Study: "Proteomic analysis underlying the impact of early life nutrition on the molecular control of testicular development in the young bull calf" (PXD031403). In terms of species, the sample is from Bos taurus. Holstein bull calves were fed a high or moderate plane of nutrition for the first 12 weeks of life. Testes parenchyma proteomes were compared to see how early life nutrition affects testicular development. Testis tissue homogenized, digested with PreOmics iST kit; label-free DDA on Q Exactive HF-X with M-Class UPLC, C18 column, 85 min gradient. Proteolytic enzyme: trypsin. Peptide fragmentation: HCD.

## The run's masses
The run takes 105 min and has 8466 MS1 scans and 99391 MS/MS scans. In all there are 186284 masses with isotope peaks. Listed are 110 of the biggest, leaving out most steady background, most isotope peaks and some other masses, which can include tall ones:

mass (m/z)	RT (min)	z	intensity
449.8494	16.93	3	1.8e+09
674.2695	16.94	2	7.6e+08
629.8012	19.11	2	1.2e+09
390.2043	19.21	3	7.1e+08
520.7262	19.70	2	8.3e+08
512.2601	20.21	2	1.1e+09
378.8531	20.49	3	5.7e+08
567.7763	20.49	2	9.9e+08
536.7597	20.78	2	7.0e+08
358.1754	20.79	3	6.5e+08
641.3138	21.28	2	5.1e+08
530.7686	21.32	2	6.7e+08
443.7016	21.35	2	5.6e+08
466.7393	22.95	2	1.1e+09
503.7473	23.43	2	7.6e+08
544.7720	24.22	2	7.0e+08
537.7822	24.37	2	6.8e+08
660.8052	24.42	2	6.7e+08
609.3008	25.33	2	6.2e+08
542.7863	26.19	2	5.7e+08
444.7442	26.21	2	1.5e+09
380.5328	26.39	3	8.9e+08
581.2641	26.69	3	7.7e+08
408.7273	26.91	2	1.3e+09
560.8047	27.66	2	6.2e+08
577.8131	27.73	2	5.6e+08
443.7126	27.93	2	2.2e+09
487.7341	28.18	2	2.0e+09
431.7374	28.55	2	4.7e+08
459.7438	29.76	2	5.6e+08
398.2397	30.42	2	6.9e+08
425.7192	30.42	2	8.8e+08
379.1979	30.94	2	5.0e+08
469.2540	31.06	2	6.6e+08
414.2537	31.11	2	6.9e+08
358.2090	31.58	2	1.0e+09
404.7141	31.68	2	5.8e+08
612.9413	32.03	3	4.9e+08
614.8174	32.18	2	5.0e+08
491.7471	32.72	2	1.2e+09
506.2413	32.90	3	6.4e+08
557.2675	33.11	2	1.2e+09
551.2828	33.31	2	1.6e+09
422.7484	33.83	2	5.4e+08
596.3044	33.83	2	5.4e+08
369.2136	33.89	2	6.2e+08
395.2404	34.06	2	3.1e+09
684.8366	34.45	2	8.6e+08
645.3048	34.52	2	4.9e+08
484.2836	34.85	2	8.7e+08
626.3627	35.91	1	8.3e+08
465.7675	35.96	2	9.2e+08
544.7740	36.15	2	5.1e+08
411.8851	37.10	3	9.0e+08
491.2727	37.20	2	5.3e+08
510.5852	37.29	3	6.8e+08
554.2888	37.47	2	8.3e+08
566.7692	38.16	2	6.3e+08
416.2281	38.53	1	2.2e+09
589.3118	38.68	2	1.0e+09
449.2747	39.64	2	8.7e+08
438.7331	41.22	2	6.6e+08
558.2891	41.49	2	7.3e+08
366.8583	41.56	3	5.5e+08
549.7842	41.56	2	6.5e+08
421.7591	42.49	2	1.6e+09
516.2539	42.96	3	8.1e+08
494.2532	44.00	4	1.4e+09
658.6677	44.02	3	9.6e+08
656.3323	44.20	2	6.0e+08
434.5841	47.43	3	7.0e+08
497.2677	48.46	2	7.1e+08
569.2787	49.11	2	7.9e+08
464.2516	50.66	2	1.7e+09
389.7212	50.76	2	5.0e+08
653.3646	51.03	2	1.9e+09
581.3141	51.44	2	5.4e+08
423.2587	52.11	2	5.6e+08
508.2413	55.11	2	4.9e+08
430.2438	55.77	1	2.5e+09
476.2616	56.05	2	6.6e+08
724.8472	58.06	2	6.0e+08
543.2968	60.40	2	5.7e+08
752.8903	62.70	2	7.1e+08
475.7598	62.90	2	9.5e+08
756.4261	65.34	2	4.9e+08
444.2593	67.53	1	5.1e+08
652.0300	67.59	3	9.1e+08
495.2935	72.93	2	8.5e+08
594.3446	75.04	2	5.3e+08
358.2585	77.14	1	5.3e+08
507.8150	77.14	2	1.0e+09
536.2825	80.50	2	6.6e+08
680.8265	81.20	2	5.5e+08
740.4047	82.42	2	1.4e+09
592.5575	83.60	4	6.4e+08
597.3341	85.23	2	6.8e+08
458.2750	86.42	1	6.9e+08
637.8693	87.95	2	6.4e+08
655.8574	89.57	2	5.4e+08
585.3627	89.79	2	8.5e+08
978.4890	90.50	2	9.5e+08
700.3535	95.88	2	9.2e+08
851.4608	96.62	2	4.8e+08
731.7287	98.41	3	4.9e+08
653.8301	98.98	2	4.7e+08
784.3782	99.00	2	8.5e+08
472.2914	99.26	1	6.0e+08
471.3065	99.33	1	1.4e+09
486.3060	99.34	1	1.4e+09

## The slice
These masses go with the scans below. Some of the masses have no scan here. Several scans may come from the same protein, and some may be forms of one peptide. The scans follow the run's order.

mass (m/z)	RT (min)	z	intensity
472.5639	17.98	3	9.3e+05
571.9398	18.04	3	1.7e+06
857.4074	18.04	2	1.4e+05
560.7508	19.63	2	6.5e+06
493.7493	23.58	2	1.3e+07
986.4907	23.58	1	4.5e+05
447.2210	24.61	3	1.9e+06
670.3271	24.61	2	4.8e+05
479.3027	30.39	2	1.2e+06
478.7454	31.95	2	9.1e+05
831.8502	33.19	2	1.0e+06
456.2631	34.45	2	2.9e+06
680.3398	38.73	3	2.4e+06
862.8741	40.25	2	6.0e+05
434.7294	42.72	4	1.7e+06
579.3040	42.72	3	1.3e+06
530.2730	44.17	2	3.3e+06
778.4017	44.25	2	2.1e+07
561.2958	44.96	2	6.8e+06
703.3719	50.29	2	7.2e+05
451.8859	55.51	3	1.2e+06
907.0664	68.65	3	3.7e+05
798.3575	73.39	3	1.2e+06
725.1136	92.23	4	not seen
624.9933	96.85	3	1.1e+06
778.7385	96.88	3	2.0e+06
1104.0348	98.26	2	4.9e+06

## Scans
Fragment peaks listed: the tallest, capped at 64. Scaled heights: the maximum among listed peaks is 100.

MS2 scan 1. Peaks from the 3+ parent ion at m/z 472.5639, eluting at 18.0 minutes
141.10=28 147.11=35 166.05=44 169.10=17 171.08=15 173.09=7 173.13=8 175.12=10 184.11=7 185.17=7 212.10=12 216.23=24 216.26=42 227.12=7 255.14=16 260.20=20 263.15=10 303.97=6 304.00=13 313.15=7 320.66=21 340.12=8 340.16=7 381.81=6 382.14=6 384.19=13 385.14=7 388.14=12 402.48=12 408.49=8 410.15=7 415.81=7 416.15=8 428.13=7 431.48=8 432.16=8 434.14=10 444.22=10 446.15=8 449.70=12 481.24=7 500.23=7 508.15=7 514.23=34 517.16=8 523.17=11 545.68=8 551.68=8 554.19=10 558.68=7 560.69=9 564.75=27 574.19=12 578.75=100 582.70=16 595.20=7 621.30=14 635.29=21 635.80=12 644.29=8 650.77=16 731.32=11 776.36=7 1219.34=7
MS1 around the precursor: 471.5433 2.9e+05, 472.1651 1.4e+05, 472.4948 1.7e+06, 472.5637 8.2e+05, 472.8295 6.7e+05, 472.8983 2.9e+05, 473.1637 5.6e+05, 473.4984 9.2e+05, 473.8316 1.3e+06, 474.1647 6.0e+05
Fragment annotation: 147.11 = y_1, 260.20 = y_2, 776.36 = y_6, 263.15 = b_4++, 320.66 = b_5++, 449.70 = b_7++, 514.23 = b_8++, 578.75 = b_9++, 635.29 = b_10++, 388.14 = int EEE
Putative IDs: {"RPRDDEEEELK": "99%"}

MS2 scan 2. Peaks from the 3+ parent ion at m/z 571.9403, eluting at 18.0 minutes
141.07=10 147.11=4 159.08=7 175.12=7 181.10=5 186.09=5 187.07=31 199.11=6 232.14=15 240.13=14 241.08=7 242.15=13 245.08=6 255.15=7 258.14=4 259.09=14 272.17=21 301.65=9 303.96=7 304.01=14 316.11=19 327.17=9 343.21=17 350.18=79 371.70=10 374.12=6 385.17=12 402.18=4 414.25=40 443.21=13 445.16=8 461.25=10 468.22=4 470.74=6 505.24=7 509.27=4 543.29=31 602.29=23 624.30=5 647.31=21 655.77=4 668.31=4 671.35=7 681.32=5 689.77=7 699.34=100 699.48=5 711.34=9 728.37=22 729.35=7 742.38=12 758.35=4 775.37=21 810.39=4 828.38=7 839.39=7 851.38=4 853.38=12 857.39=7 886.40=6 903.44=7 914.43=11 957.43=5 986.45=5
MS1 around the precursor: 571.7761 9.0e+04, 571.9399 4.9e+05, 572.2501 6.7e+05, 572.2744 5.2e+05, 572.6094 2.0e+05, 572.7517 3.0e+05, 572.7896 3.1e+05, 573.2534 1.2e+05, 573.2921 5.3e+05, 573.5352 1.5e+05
Fragment annotation: 175.12 = y_1, 272.17 = y_2, 343.21 = y_3, 414.25 = y_4, 543.29 = y_5, 671.35 = y_6, 728.37 = y_7, 914.43 = y_9, 258.14 = b_2, 729.35 = b_7, 857.39 = b_9, 986.45 = b_10, 255.15 = y_2-NH3, 327.17 = y_6-H2O++, 240.13 = b_2-H2O, 509.27 = b_5-H2O, 624.30 = b_6-H2O, 839.39 = b_9-H2O, 385.17 = int PTAD
Putative IDs: {"EKPTADSAGEGQEAAPR": "99%"}

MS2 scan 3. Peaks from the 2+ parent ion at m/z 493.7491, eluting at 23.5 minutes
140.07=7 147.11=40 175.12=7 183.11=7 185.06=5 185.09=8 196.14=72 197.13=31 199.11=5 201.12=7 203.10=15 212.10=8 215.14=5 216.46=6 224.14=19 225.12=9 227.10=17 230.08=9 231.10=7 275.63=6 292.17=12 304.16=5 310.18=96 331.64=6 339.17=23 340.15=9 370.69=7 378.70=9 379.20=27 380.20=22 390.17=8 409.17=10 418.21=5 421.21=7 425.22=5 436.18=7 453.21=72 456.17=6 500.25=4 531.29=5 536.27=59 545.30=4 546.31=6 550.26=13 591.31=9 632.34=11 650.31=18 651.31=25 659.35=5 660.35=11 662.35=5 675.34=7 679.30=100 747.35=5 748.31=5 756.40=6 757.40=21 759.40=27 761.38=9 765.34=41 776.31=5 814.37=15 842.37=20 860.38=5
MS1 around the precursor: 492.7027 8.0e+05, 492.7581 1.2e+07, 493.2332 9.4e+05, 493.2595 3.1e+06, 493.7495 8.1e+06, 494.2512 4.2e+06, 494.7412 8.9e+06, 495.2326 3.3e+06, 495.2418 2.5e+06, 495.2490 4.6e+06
Fragment annotation: 175.12 = y_1, 304.16 = y_2, 545.30 = y_4, 659.35 = y_5, 756.40 = y_6, 378.70 = y_6++, 231.10 = b_2, 203.10 = a_2
Putative IDs: {"ETPNLQER": "90%"}

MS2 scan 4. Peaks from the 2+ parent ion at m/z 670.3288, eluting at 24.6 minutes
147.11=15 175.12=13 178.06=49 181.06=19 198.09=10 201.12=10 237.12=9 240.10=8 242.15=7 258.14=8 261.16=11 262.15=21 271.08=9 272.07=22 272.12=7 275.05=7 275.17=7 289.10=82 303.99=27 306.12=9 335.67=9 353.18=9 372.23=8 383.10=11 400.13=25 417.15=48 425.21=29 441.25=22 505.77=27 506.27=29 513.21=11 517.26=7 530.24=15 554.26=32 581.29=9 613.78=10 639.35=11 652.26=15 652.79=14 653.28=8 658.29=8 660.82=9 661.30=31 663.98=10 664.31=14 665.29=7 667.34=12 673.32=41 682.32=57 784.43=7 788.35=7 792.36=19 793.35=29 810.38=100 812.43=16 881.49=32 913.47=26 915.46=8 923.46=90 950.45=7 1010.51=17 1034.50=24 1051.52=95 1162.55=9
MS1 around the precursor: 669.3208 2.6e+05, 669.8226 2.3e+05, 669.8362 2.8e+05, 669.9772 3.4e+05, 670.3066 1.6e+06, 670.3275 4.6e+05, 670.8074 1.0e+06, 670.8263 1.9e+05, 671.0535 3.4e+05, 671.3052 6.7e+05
Fragment annotation: 147.11 = y_1, 261.16 = y_2, 673.32 = y_6, 810.38 = y_7, 923.46 = y_8, 613.78 = y_11++, 201.12 = b_2, 667.34 = b_6, 950.45 = b_9, 792.36 = y_7-H2O, 793.35 = y_7-NH3, 639.35 = a_6
Putative IDs: {"LSESLHPADENK": "98%"}
Looks chimeric with: C[+57.0215]QQLQQEYSR (2+, m/z 670.31): 175.12 = y_1, 262.15 = y_2, 289.10 = b_2, 417.15 = b_3, 425.21 = y_3, 530.24 = b_4, 554.26 = y_4, 658.29 = b_5, 682.32 = y_5, 1051.52 = y_8

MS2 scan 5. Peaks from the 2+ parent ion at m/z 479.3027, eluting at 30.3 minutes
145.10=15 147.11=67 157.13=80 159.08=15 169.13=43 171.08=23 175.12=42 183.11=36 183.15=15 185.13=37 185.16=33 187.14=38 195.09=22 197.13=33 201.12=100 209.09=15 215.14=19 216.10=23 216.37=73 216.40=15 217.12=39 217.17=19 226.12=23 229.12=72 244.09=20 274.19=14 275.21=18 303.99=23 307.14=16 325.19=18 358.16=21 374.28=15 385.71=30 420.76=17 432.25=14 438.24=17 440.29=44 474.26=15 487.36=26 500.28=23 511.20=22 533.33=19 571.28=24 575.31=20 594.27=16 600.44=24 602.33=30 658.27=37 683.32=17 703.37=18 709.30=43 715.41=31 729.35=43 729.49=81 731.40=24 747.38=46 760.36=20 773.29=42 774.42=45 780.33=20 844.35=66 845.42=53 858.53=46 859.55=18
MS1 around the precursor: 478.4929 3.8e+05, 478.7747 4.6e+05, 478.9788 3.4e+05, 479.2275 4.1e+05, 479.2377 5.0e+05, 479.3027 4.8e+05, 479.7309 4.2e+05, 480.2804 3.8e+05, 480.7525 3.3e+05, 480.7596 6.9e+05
Fragment annotation: 147.11 = y_1, 275.21 = y_2, 374.28 = y_3, 487.36 = y_4, 600.44 = y_5, 729.49 = y_6, 858.53 = y_7, 229.12 = b_2, 358.16 = b_3, 420.76 = y_7-H2O++, 201.12 = a_2
Putative IDs: {"VEEILVKK": "99%"}

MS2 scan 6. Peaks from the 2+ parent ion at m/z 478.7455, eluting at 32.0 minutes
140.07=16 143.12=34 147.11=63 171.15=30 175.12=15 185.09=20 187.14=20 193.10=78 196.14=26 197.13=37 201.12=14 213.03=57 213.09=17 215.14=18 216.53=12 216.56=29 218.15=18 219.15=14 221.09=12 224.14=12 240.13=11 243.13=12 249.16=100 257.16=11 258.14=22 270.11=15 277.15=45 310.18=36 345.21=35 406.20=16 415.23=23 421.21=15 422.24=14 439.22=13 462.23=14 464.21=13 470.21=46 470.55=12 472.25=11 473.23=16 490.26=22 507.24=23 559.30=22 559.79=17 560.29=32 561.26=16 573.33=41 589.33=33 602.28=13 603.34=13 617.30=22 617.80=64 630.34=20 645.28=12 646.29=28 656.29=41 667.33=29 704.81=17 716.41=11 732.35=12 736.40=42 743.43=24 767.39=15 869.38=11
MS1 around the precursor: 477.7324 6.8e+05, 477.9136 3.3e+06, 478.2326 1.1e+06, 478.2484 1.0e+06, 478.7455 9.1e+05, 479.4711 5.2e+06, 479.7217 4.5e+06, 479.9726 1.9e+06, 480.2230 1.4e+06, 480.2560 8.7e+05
Fragment annotation: 147.11 = y_1, 490.26 = y_4, 589.33 = y_5, 736.40 = y_6, 221.09 = b_2, 472.25 = y_4-H2O, 473.23 = y_4-NH3, 193.10 = a_2
Putative IDs: {"GYFVQNTK": "99%"}

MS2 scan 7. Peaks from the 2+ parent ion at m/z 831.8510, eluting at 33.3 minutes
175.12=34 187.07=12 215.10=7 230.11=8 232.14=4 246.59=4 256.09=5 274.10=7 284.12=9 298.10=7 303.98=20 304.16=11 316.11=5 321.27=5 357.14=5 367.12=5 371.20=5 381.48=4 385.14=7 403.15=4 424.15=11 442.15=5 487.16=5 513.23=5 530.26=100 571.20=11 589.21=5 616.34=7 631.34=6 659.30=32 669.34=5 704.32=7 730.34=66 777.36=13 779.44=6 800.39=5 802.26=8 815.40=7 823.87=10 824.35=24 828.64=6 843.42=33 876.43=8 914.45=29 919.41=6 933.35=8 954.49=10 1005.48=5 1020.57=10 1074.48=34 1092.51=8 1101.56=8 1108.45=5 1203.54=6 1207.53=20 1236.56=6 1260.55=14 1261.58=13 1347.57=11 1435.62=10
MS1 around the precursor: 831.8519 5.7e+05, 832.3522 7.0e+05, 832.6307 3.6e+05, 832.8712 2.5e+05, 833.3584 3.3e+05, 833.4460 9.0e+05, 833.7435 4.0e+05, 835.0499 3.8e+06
Fragment annotation: 175.12 = y_1, 304.16 = y_2, 530.26 = y_4, 659.30 = y_5, 730.34 = y_6, 843.42 = y_7, 914.45 = y_8, 1074.48 = y_9, 1203.54 = y_10, 1260.55 = y_11, 1347.57 = y_12, 187.07 = b_2, 316.11 = b_3, 403.15 = b_4, 589.21 = b_6, 933.35 = b_9, 513.23 = y_4-NH3, 298.10 = b_3-H2O, 385.14 = b_4-H2O, 442.15 = b_5-H2O, 571.20 = b_6-H2O, 802.26 = b_8-H2O, 256.09 = int GES-H2O, 274.10 = int GES
Putative IDs: {"EGESGEC[+57.0215]ALAEPEER": "99%"}

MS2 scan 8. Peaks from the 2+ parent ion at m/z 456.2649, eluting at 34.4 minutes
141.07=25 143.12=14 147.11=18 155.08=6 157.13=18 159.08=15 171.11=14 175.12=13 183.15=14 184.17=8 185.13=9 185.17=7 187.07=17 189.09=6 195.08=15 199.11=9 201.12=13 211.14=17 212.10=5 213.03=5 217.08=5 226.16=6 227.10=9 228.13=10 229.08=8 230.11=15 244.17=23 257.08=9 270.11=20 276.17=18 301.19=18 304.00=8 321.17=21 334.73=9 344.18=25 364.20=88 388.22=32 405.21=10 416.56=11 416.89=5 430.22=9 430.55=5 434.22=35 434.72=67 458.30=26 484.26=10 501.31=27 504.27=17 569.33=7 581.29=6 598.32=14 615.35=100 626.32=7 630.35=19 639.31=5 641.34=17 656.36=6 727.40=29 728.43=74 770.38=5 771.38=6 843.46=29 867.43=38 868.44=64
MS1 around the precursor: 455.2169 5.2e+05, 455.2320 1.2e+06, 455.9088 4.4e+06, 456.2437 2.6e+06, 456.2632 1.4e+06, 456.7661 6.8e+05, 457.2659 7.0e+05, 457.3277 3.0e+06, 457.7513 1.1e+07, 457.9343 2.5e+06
Fragment annotation: 147.11 = y_1, 458.30 = y_4, 630.35 = y_6, 727.40 = y_7, 364.20 = y_7++, 185.13 = b_2, 157.13 = a_2
Putative IDs: {"LAPGDPTLK": "90%"}
Looks chimeric with: TQGLVPEHVETR (3+, m/z 455.91): 175.12 = y_1, 230.11 = b_2, 276.17 = y_2, 405.21 = y_3, 504.27 = y_4, 641.34 = y_5, 770.38 = y_6, 867.43 = y_7

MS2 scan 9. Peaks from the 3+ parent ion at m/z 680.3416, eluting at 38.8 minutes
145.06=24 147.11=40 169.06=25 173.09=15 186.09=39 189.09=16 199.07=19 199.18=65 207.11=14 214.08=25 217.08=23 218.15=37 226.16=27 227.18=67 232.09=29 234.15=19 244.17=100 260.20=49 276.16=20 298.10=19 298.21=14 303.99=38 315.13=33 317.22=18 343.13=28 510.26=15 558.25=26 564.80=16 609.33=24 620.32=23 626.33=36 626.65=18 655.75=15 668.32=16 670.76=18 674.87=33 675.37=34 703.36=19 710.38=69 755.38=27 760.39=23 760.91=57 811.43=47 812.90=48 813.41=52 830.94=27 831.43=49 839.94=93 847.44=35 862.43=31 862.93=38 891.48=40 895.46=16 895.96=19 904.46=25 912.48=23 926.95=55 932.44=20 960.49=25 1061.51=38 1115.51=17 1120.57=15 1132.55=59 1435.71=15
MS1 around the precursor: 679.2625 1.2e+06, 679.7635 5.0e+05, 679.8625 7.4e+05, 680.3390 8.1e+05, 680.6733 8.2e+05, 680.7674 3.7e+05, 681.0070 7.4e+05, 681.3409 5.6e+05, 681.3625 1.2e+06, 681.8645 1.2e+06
Fragment annotation: 147.11 = y_1, 244.17 = y_2, 710.38 = y_6, 847.44 = y_7, 674.87 = y_12++, 760.91 = y_14++, 811.43 = y_15++, 839.94 = y_16++, 904.46 = y_17++, 145.06 = b_2, 232.09 = b_3, 226.16 = y_2-H2O, 830.94 = y_16-H2O++, 831.43 = y_16-NH3++, 895.46 = y_17-H2O++, 895.96 = y_17-NH3++, 214.08 = b_3-H2O, 343.13 = b_4-H2O, 675.37 = y_12++ iso1
Putative IDs: {"SGSEGTTASTSLIHHSEIPK": "99%"}
Looks chimeric with: LLATEQEDAAVAK (2+, m/z 679.86): 218.15 = y_2, 227.18 = b_2, 298.21 = b_3, 317.22 = y_3, 703.36 = y_7, 1061.51 = y_10, 1132.55 = y_11

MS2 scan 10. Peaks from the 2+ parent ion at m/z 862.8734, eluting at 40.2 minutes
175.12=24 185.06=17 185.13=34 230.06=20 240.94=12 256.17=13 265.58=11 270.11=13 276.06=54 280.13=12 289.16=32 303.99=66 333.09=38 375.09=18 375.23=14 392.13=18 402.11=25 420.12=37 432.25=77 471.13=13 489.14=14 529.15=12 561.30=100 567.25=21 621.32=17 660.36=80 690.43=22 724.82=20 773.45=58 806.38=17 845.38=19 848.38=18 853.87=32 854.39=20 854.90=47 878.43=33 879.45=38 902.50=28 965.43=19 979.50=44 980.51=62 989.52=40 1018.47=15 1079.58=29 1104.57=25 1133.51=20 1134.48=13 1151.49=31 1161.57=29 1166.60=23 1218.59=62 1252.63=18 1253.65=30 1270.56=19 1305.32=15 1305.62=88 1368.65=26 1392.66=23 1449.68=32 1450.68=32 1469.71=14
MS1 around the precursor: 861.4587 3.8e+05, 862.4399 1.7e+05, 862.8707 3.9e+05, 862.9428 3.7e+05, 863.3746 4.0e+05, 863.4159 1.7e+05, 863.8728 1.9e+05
Fragment annotation: 175.12 = y_1, 375.23 = y_3, 432.25 = y_4, 561.30 = y_5, 660.36 = y_6, 773.45 = y_7, 902.50 = y_8, 989.52 = y_9, 1161.57 = y_11, 1218.59 = y_12, 1305.62 = y_13, 1392.66 = y_14, 1449.68 = y_15, 276.06 = b_2, 333.09 = b_3, 420.12 = b_4, 402.11 = b_4-H2O, 489.14 = b_5-H2O, 392.13 = a_4, 853.87 = parent-H2O++, 1450.68 = y_15 iso1
Putative IDs: {"C[+57.0215]DGSSGGDSELVEGTVR": "99%"}

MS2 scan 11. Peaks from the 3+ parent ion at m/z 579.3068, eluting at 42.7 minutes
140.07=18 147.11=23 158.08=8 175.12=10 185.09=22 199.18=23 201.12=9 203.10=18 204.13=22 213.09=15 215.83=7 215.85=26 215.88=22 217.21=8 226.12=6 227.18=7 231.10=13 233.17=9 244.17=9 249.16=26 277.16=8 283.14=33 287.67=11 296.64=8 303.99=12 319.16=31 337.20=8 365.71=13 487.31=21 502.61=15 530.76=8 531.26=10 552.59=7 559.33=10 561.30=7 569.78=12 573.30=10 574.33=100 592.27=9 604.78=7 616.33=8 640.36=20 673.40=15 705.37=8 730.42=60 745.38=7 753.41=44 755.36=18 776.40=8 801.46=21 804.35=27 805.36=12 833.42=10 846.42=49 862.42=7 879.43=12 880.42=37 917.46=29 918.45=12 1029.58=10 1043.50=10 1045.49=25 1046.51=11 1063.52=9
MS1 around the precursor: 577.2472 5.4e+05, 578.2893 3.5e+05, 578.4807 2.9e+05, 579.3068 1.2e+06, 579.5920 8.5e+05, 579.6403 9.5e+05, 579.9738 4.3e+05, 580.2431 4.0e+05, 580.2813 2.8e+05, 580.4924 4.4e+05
Fragment annotation: 147.11 = y_1, 244.17 = y_2, 487.31 = y_4, 574.33 = y_5, 287.67 = y_5++, 673.40 = y_6, 337.20 = y_6++, 730.42 = y_7, 365.71 = y_7++, 801.46 = y_8, 1029.58 = y_10, 640.36 = y_12++, 753.41 = y_14++, 502.61 = y_14+++, 231.10 = b_2, 1063.52 = b_10, 213.09 = b_2-H2O, 804.35 = b_7-H2O, 1045.49 = b_10-H2O, 203.10 = a_2, 573.30 = parent-H2O+++, 592.27 = int PEHLD
Putative IDs: {"ETPEHLDLAGVSSRPK": "99%"}

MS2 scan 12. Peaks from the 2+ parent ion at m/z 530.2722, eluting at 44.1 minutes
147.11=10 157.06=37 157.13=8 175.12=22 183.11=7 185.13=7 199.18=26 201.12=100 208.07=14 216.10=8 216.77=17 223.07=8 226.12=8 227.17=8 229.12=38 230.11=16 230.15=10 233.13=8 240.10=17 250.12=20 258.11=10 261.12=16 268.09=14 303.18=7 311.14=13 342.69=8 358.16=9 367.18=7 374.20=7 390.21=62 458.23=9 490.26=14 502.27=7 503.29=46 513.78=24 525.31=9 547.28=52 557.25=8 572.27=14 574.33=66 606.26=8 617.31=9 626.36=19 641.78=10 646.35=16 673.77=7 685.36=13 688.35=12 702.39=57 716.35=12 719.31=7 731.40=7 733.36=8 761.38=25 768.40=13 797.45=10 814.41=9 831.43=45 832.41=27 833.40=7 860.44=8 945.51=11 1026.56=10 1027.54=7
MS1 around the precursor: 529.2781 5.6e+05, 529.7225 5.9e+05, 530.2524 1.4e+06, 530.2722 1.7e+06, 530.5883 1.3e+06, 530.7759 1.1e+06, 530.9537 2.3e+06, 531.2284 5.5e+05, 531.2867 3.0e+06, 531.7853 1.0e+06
Fragment annotation: 175.12 = y_1, 303.18 = y_2, 390.21 = y_3, 503.29 = y_4, 574.33 = y_5, 702.39 = y_6, 831.43 = y_7, 229.12 = b_2, 358.16 = b_3, 557.25 = b_5, 685.36 = y_6-NH3, 342.69 = y_6-H2O++, 814.41 = y_7-NH3, 201.12 = a_2, 157.13 = int AI-CO, 185.13 = int AI, 216.10 = int SQ, 230.11 = int EQ-CO, 240.10 = int EQ-H2O, 258.11 = int EQ
Putative IDs: {"DLEQAISQR": "90%"}
Looks chimeric with: TKPYIQVDVGGGQTK (3+, m/z 530.95): 147.11 = y_1, 230.15 = b_2, 490.26 = y_5, 547.28 = y_6, 646.35 = y_7, 731.40 = b_6, 761.38 = y_8, 860.44 = y_9, 945.51 = b_8

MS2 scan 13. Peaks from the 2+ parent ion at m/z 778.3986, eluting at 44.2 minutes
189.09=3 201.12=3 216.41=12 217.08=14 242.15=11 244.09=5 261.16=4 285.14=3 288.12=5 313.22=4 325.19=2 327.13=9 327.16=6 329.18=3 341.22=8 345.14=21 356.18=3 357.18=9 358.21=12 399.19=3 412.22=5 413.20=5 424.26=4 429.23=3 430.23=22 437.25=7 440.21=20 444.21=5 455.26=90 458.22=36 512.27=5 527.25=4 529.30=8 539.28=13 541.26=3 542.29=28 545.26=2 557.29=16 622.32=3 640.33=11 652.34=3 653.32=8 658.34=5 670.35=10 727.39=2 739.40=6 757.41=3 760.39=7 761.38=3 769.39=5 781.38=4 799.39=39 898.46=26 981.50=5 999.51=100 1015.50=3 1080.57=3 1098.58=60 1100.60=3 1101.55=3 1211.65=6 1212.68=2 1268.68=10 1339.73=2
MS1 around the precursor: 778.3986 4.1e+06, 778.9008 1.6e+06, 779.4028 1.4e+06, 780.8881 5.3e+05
Fragment annotation: 261.16 = y_3, 358.21 = y_4, 455.26 = y_5, 542.29 = y_6, 670.35 = y_7, 799.39 = y_8, 898.46 = y_9, 999.51 = y_10, 1098.58 = y_11, 1211.65 = y_12, 1268.68 = y_13, 217.08 = b_2, 288.12 = b_3, 345.14 = b_4, 458.22 = b_5, 557.29 = b_6, 658.34 = b_7, 757.41 = b_8, 652.34 = y_7-H2O, 653.32 = y_7-NH3, 781.38 = y_8-H2O, 981.50 = y_10-H2O, 1080.57 = y_11-H2O, 327.13 = b_4-H2O, 440.21 = b_5-H2O, 539.28 = b_6-H2O, 640.33 = b_7-H2O, 739.40 = b_8-H2O, 189.09 = a_2, 430.23 = a_5, 529.30 = a_6, 769.39 = parent-H2O++, 201.12 = int VT, 242.15 = int AGL, 244.09 = int DAG, 341.22 = int AGLV, 357.18 = int VEQ, 429.23 = int VTVE, 444.21 = int VEQS
Putative IDs: {"TDAGLVTVEQSPPGGK": "99%"}

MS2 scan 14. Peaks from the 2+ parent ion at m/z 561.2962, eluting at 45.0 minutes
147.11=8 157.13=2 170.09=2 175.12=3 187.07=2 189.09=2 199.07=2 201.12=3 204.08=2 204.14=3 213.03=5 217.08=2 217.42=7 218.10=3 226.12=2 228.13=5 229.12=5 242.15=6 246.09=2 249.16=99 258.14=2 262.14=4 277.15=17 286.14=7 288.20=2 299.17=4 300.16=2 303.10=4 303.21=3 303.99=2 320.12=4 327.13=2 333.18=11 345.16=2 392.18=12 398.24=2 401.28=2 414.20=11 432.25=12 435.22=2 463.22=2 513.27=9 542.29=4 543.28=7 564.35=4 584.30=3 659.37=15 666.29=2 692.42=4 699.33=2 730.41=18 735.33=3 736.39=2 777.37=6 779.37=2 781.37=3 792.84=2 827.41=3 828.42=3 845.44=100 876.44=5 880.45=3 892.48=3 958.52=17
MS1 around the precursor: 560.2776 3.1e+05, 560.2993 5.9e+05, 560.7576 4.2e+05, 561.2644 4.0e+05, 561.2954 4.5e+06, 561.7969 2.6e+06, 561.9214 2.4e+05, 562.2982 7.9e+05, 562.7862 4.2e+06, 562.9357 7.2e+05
Fragment annotation: 147.11 = y_1, 262.14 = y_2, 333.18 = y_3, 432.25 = y_4, 659.37 = y_6, 730.41 = y_7, 845.44 = y_8, 958.52 = y_9, 277.15 = b_2, 392.18 = b_3, 463.22 = b_4, 542.29 = y_5-H2O, 543.28 = y_5-NH3, 828.42 = y_8-NH3, 249.16 = a_2, 435.22 = a_4, 187.07 = int DA, 201.12 = int LD-CO, 228.13 = int VQ, 229.12 = int LD, 286.14 = int DAV, 299.17 = int AVQ, 300.16 = int LDA, 398.24 = int AVQV, 414.20 = int DAVQ
Putative IDs: {"YLDAVQVADK": "99%"}

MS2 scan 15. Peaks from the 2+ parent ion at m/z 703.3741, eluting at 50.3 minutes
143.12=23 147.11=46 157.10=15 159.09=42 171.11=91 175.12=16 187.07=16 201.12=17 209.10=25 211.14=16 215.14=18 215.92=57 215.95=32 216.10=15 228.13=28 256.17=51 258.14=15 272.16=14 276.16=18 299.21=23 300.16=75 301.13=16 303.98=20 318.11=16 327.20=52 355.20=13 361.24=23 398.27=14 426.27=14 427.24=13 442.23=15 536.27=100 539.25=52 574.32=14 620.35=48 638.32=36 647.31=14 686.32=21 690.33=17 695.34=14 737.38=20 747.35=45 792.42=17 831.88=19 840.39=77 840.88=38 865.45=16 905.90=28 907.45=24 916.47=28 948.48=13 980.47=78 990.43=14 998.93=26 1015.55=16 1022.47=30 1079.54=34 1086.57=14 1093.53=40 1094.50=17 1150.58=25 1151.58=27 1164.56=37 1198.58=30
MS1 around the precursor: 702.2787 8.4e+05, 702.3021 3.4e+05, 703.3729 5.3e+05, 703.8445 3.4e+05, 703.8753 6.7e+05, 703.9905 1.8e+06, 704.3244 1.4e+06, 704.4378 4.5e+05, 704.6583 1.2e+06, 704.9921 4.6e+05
Fragment annotation: 147.11 = y_1, 539.25 = y_5, 638.32 = y_6, 737.38 = y_7, 865.45 = y_8, 980.47 = y_9, 1079.54 = y_10, 1150.58 = y_11, 157.10 = b_2, 256.17 = b_3, 327.20 = b_4, 426.27 = b_5, 574.32 = y_6-CH4SO, 916.47 = y_9-CH4SO, 1015.55 = y_10-CH4SO, 1086.57 = y_11-CH4SO, 299.21 = a_4, 398.27 = a_5, 228.13 = int GVA, 442.23 = int VDQV, 1151.58 = y_11 iso1
Putative IDs: {"VGVAVDQVVGM[+15.9949]STK": "99%"}

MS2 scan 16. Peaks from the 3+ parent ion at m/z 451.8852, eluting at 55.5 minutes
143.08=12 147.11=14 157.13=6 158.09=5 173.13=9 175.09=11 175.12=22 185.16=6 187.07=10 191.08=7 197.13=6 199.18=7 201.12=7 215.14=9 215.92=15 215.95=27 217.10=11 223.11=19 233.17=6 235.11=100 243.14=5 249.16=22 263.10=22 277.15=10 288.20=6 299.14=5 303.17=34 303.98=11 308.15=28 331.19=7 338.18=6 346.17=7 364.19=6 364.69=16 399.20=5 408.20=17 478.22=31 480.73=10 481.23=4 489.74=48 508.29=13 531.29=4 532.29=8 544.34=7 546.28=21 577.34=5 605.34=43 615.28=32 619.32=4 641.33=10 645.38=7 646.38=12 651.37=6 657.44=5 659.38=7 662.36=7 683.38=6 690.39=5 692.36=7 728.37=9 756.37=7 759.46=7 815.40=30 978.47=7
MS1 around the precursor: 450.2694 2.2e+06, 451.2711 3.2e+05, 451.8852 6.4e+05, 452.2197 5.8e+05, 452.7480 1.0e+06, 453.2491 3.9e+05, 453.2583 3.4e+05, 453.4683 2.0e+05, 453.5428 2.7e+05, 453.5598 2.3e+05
Fragment annotation: 175.12 = y_1, 478.22 = y_4, 615.28 = y_5, 308.15 = y_5++, 728.37 = y_6, 364.69 = y_6++, 815.40 = y_7, 408.20 = y_7++, 978.47 = y_8, 489.74 = y_8++, 546.28 = y_9++, 263.10 = b_2, 158.09 = y_1-NH3, 299.14 = y_5-H2O++, 399.20 = y_7-H2O++, 480.73 = y_8-H2O++, 481.23 = y_8-NH3++, 235.11 = a_2, 173.13 = int SL-CO, 201.12 = int SL, 249.16 = int IY-CO, 277.15 = int IY, 338.18 = int SLH, 346.17 = int IYS-H2O, 364.19 = int IYS
Putative IDs: {"DFIYSLHSSER": "99%"}

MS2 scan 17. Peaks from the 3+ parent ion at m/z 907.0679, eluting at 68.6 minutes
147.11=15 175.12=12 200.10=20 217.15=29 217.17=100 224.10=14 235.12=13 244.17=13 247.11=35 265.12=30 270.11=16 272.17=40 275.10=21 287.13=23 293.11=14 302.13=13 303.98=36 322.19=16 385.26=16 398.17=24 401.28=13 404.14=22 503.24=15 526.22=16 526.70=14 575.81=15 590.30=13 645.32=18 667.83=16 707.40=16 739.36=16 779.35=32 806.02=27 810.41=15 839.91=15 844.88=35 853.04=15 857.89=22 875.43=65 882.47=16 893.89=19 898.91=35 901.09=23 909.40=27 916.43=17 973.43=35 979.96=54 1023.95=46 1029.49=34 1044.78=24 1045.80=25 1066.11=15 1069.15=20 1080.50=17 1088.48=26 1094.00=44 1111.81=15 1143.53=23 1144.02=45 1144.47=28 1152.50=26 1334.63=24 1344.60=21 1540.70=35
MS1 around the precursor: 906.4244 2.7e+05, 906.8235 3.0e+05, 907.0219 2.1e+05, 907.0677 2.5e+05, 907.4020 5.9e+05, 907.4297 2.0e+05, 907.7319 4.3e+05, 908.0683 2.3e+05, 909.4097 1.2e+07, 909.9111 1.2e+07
Fragment annotation: 175.12 = y_1, 272.17 = y_2, 385.26 = y_3, 882.47 = y_7, 1344.60 = y_11, 779.35 = y_13++, 844.88 = y_14++, 909.40 = y_15++, 973.43 = y_16++, 1023.95 = y_17++, 1088.48 = y_18++, 1152.50 = y_19++, 1540.70 = y_13-NH3, 270.11 = b_3-H2O, 398.17 = b_4-H2O, 526.22 = b_5-H2O, 1144.47 = b_10-H2O, 287.13 = int SAQ, 302.13 = int VDS
Putative IDs: {"ESAQQETQEMNVDSEMSHC[+57.0215]LLPR": "99%"}

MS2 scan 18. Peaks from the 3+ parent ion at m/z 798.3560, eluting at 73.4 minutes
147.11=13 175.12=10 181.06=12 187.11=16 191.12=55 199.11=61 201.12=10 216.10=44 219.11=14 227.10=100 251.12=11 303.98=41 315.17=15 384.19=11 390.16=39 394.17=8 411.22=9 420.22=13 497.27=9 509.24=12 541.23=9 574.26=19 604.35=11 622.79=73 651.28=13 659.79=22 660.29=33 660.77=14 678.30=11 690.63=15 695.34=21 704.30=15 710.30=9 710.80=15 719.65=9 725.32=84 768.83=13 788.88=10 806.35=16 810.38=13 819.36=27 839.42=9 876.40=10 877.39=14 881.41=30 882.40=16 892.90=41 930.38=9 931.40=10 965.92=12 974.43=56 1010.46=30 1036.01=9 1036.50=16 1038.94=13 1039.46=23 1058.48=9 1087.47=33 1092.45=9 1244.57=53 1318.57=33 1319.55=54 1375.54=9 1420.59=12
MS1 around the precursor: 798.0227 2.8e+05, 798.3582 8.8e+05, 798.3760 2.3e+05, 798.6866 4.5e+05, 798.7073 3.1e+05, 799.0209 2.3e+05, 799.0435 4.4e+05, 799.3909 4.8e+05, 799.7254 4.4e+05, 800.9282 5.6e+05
Fragment annotation: none
Putative IDs: no peptide assigned

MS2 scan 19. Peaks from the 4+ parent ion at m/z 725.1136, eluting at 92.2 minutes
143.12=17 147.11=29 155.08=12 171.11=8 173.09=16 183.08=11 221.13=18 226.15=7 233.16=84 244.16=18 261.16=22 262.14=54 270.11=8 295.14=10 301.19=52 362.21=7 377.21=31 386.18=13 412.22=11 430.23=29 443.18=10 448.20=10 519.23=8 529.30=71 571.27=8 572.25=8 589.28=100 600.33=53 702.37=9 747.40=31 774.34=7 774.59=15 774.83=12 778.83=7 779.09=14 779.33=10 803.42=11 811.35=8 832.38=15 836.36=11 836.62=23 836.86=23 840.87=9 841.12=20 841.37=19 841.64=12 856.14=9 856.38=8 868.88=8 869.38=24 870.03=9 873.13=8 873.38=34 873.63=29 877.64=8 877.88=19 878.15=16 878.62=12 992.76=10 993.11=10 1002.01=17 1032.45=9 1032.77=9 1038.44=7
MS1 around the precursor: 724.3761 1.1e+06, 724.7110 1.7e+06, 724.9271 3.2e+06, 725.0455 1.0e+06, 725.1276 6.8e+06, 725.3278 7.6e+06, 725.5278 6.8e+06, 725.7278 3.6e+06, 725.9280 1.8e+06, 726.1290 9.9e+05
Fragment annotation: none
Putative IDs: unassigned

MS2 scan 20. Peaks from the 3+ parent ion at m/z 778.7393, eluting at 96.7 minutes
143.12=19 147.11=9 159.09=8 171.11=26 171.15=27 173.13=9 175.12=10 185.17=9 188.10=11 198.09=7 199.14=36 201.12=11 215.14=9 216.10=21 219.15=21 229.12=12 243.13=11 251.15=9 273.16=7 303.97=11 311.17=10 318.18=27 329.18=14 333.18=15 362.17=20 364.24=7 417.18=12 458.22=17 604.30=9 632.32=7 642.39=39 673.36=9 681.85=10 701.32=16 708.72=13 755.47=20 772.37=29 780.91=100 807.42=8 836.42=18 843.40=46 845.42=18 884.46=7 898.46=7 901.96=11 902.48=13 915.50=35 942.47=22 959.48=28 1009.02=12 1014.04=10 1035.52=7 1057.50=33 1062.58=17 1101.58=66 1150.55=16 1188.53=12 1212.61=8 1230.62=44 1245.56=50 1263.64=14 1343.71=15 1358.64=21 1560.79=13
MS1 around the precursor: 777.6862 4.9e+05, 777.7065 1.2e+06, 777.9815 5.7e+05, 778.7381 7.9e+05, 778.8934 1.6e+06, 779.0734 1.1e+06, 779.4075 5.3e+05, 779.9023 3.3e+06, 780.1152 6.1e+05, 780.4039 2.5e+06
Fragment annotation: none
Putative IDs: none found

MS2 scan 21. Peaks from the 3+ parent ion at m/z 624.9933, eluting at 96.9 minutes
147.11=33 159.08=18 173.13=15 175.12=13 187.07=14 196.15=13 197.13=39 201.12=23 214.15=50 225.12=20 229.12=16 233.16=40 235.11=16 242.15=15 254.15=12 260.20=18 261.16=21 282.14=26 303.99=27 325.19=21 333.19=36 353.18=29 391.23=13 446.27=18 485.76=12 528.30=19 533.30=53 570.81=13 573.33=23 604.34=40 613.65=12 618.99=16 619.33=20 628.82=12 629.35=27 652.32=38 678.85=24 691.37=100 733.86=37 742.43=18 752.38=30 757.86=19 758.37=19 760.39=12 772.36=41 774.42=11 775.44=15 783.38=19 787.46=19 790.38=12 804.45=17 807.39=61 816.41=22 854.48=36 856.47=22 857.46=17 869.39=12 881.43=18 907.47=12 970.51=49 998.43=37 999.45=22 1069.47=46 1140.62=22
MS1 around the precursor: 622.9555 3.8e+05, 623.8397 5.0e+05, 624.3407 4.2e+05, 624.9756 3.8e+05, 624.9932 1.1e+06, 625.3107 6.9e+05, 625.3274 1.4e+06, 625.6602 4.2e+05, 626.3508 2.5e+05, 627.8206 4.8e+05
Fragment annotation: 147.11 = y_1, 260.20 = y_2, 391.23 = y_3, 528.30 = y_4, 629.35 = y_5, 742.43 = y_6, 856.47 = y_7, 970.51 = y_8, 485.76 = y_8++, 1140.62 = y_10, 570.81 = y_10++, 678.85 = y_12++, 752.38 = y_13++, 816.41 = y_15++, 242.15 = b_2, 790.38 = b_8, 807.39 = b_15++, 533.30 = y_9-H2O++, 225.12 = b_2-NH3, 282.14 = b_3-NH3, 353.18 = b_4-NH3, 772.36 = b_8-H2O, 214.15 = a_2, 618.99 = parent-H2O+++, 619.33 = parent-NH3+++, 235.11 = int FS
Putative IDs: {"QIGAFSEGINNLTHMLK": "99%"}
Looks chimeric with: DAMTEHALEALSASLGTR (3+, m/z 624.98): 175.12 = y_1, 187.07 = b_2, 333.19 = y_3, 446.27 = y_4, 604.34 = y_6, 691.37 = y_7, 804.45 = y_8, 869.39 = b_8, 1069.47 = b_10

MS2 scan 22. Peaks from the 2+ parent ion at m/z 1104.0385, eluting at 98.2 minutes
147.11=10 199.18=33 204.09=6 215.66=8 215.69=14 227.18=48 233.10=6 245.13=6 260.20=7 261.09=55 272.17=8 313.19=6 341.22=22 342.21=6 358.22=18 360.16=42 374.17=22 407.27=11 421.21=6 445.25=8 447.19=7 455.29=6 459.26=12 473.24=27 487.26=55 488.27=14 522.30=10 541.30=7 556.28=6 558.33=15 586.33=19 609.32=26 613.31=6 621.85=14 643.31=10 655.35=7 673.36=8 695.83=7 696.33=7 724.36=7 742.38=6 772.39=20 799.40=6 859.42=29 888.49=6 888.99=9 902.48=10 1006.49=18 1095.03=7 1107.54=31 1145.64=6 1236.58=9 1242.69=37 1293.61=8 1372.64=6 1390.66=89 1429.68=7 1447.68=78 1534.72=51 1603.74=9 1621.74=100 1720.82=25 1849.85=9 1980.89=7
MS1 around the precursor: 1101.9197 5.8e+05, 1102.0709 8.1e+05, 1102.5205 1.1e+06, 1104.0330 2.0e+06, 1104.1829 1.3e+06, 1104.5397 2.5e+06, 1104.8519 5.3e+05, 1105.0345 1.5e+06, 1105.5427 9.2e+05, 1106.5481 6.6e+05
Fragment annotation: 147.11 = y_1, 260.20 = y_2, 407.27 = y_3, 522.30 = y_4, 609.32 = y_5, 772.39 = y_6, 859.42 = y_7, 1006.49 = y_8, 1107.54 = y_9, 1236.58 = y_10, 1293.61 = y_11, 1390.66 = y_12, 695.83 = y_12++, 1447.68 = y_13, 1534.72 = y_14, 1621.74 = y_15, 1720.82 = y_16, 1849.85 = y_17, 1980.89 = y_18, 227.18 = b_2, 358.22 = b_3, 487.26 = b_4, 586.33 = b_5, 673.36 = b_6, 1372.64 = y_12-H2O, 1603.74 = y_15-H2O, 655.35 = b_6-H2O, 742.38 = b_7-H2O, 799.40 = b_8-H2O, 199.18 = a_2, 459.26 = a_4, 558.33 = a_5, 1095.03 = parent-H2O++, 233.10 = int ME-CO, 245.13 = int IM, 261.09 = int ME, 360.16 = int MEV, 374.17 = int IME, 447.19 = int MEVS, 473.24 = int IMEV, 696.33 = y_12++ iso1
Putative IDs: {"LIMEVSSGPGETFSYSDFLK": "99%"}

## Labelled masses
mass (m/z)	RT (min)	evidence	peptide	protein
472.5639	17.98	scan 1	RPRDDEEEELK	CTNNBL1
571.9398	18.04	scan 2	EKPTADSAGEGQEAAPR	BOD1L1
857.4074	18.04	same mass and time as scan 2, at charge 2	EKPTADSAGEGQEAAPR	BOD1L1
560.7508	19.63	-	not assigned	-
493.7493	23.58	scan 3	ETPNLQER	BOD1L1
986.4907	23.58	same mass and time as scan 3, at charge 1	ETPNLQER	BOD1L1
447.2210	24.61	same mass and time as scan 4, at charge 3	LSESLHPADENK	BOD1L1
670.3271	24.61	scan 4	LSESLHPADENK	BOD1L1
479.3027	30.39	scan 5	VEEILVKK	BOD1L1
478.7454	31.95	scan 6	GYFVQNTK	GUSB
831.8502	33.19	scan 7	EGESGEC[+57.0215]ALAEPEER	BOD1L1
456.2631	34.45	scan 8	LAPGDPTLK	BOD1L1
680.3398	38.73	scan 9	SGSEGTTASTSLIHHSEIPK	BOD1L1
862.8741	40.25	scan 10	C[+57.0215]DGSSGGDSELVEGTVR	BOD1L1
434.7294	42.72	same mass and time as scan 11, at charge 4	ETPEHLDLAGVSSRPK	PPFIBP1
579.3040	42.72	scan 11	ETPEHLDLAGVSSRPK	PPFIBP1
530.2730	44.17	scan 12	DLEQAISQR	RELA
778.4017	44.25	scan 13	TDAGLVTVEQSPPGGK	BOD1L1
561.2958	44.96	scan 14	YLDAVQVADK	CTNNBL1
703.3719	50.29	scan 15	VGVAVDQVVGM[+15.9949]STK	BOD1L1
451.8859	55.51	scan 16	DFIYSLHSSER	TMEM65
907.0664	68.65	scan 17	ESAQQETQEMNVDSEMSHC[+57.0215]LLPR	BOD1L1
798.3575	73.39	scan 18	not assigned	-
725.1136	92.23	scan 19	not assigned	-
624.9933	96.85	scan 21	QIGAFSEGINNLTHMLK	PPFIBP1
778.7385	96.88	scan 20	not assigned	-
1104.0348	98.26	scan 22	LIMEVSSGPGETFSYSDFLK	AIF1

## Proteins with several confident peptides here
- Scans 1 and 14: 2 peptides of Beta-catenin-like protein 1 (CTNNBL1, O62703). These scans cover residues 17-27 and 448-457 of its 563 residues.
- Scans 2, 3, 4, 5, 7, 8, 9, 10, 13, 15 and 17: 11 peptides of Biorientation of chromosomes in cell division 1 like 1 (BOD1L1, A0AAA9T5M5). These scans cover residues 258-274, 632-643, 1218-1240, 1263-1271, 1306-1325, 1430-1443, 1604-1618, 1655-1671, 2826-2841, 2853-2860 and 2972-2979 of its 2982 residues.
- Scans 11 and 21: 2 peptides of PPFIA binding protein 1 (PPFIBP1, A0A3Q1LXE1). These scans cover residues 541-556 and 962-978 of its 1002 residues.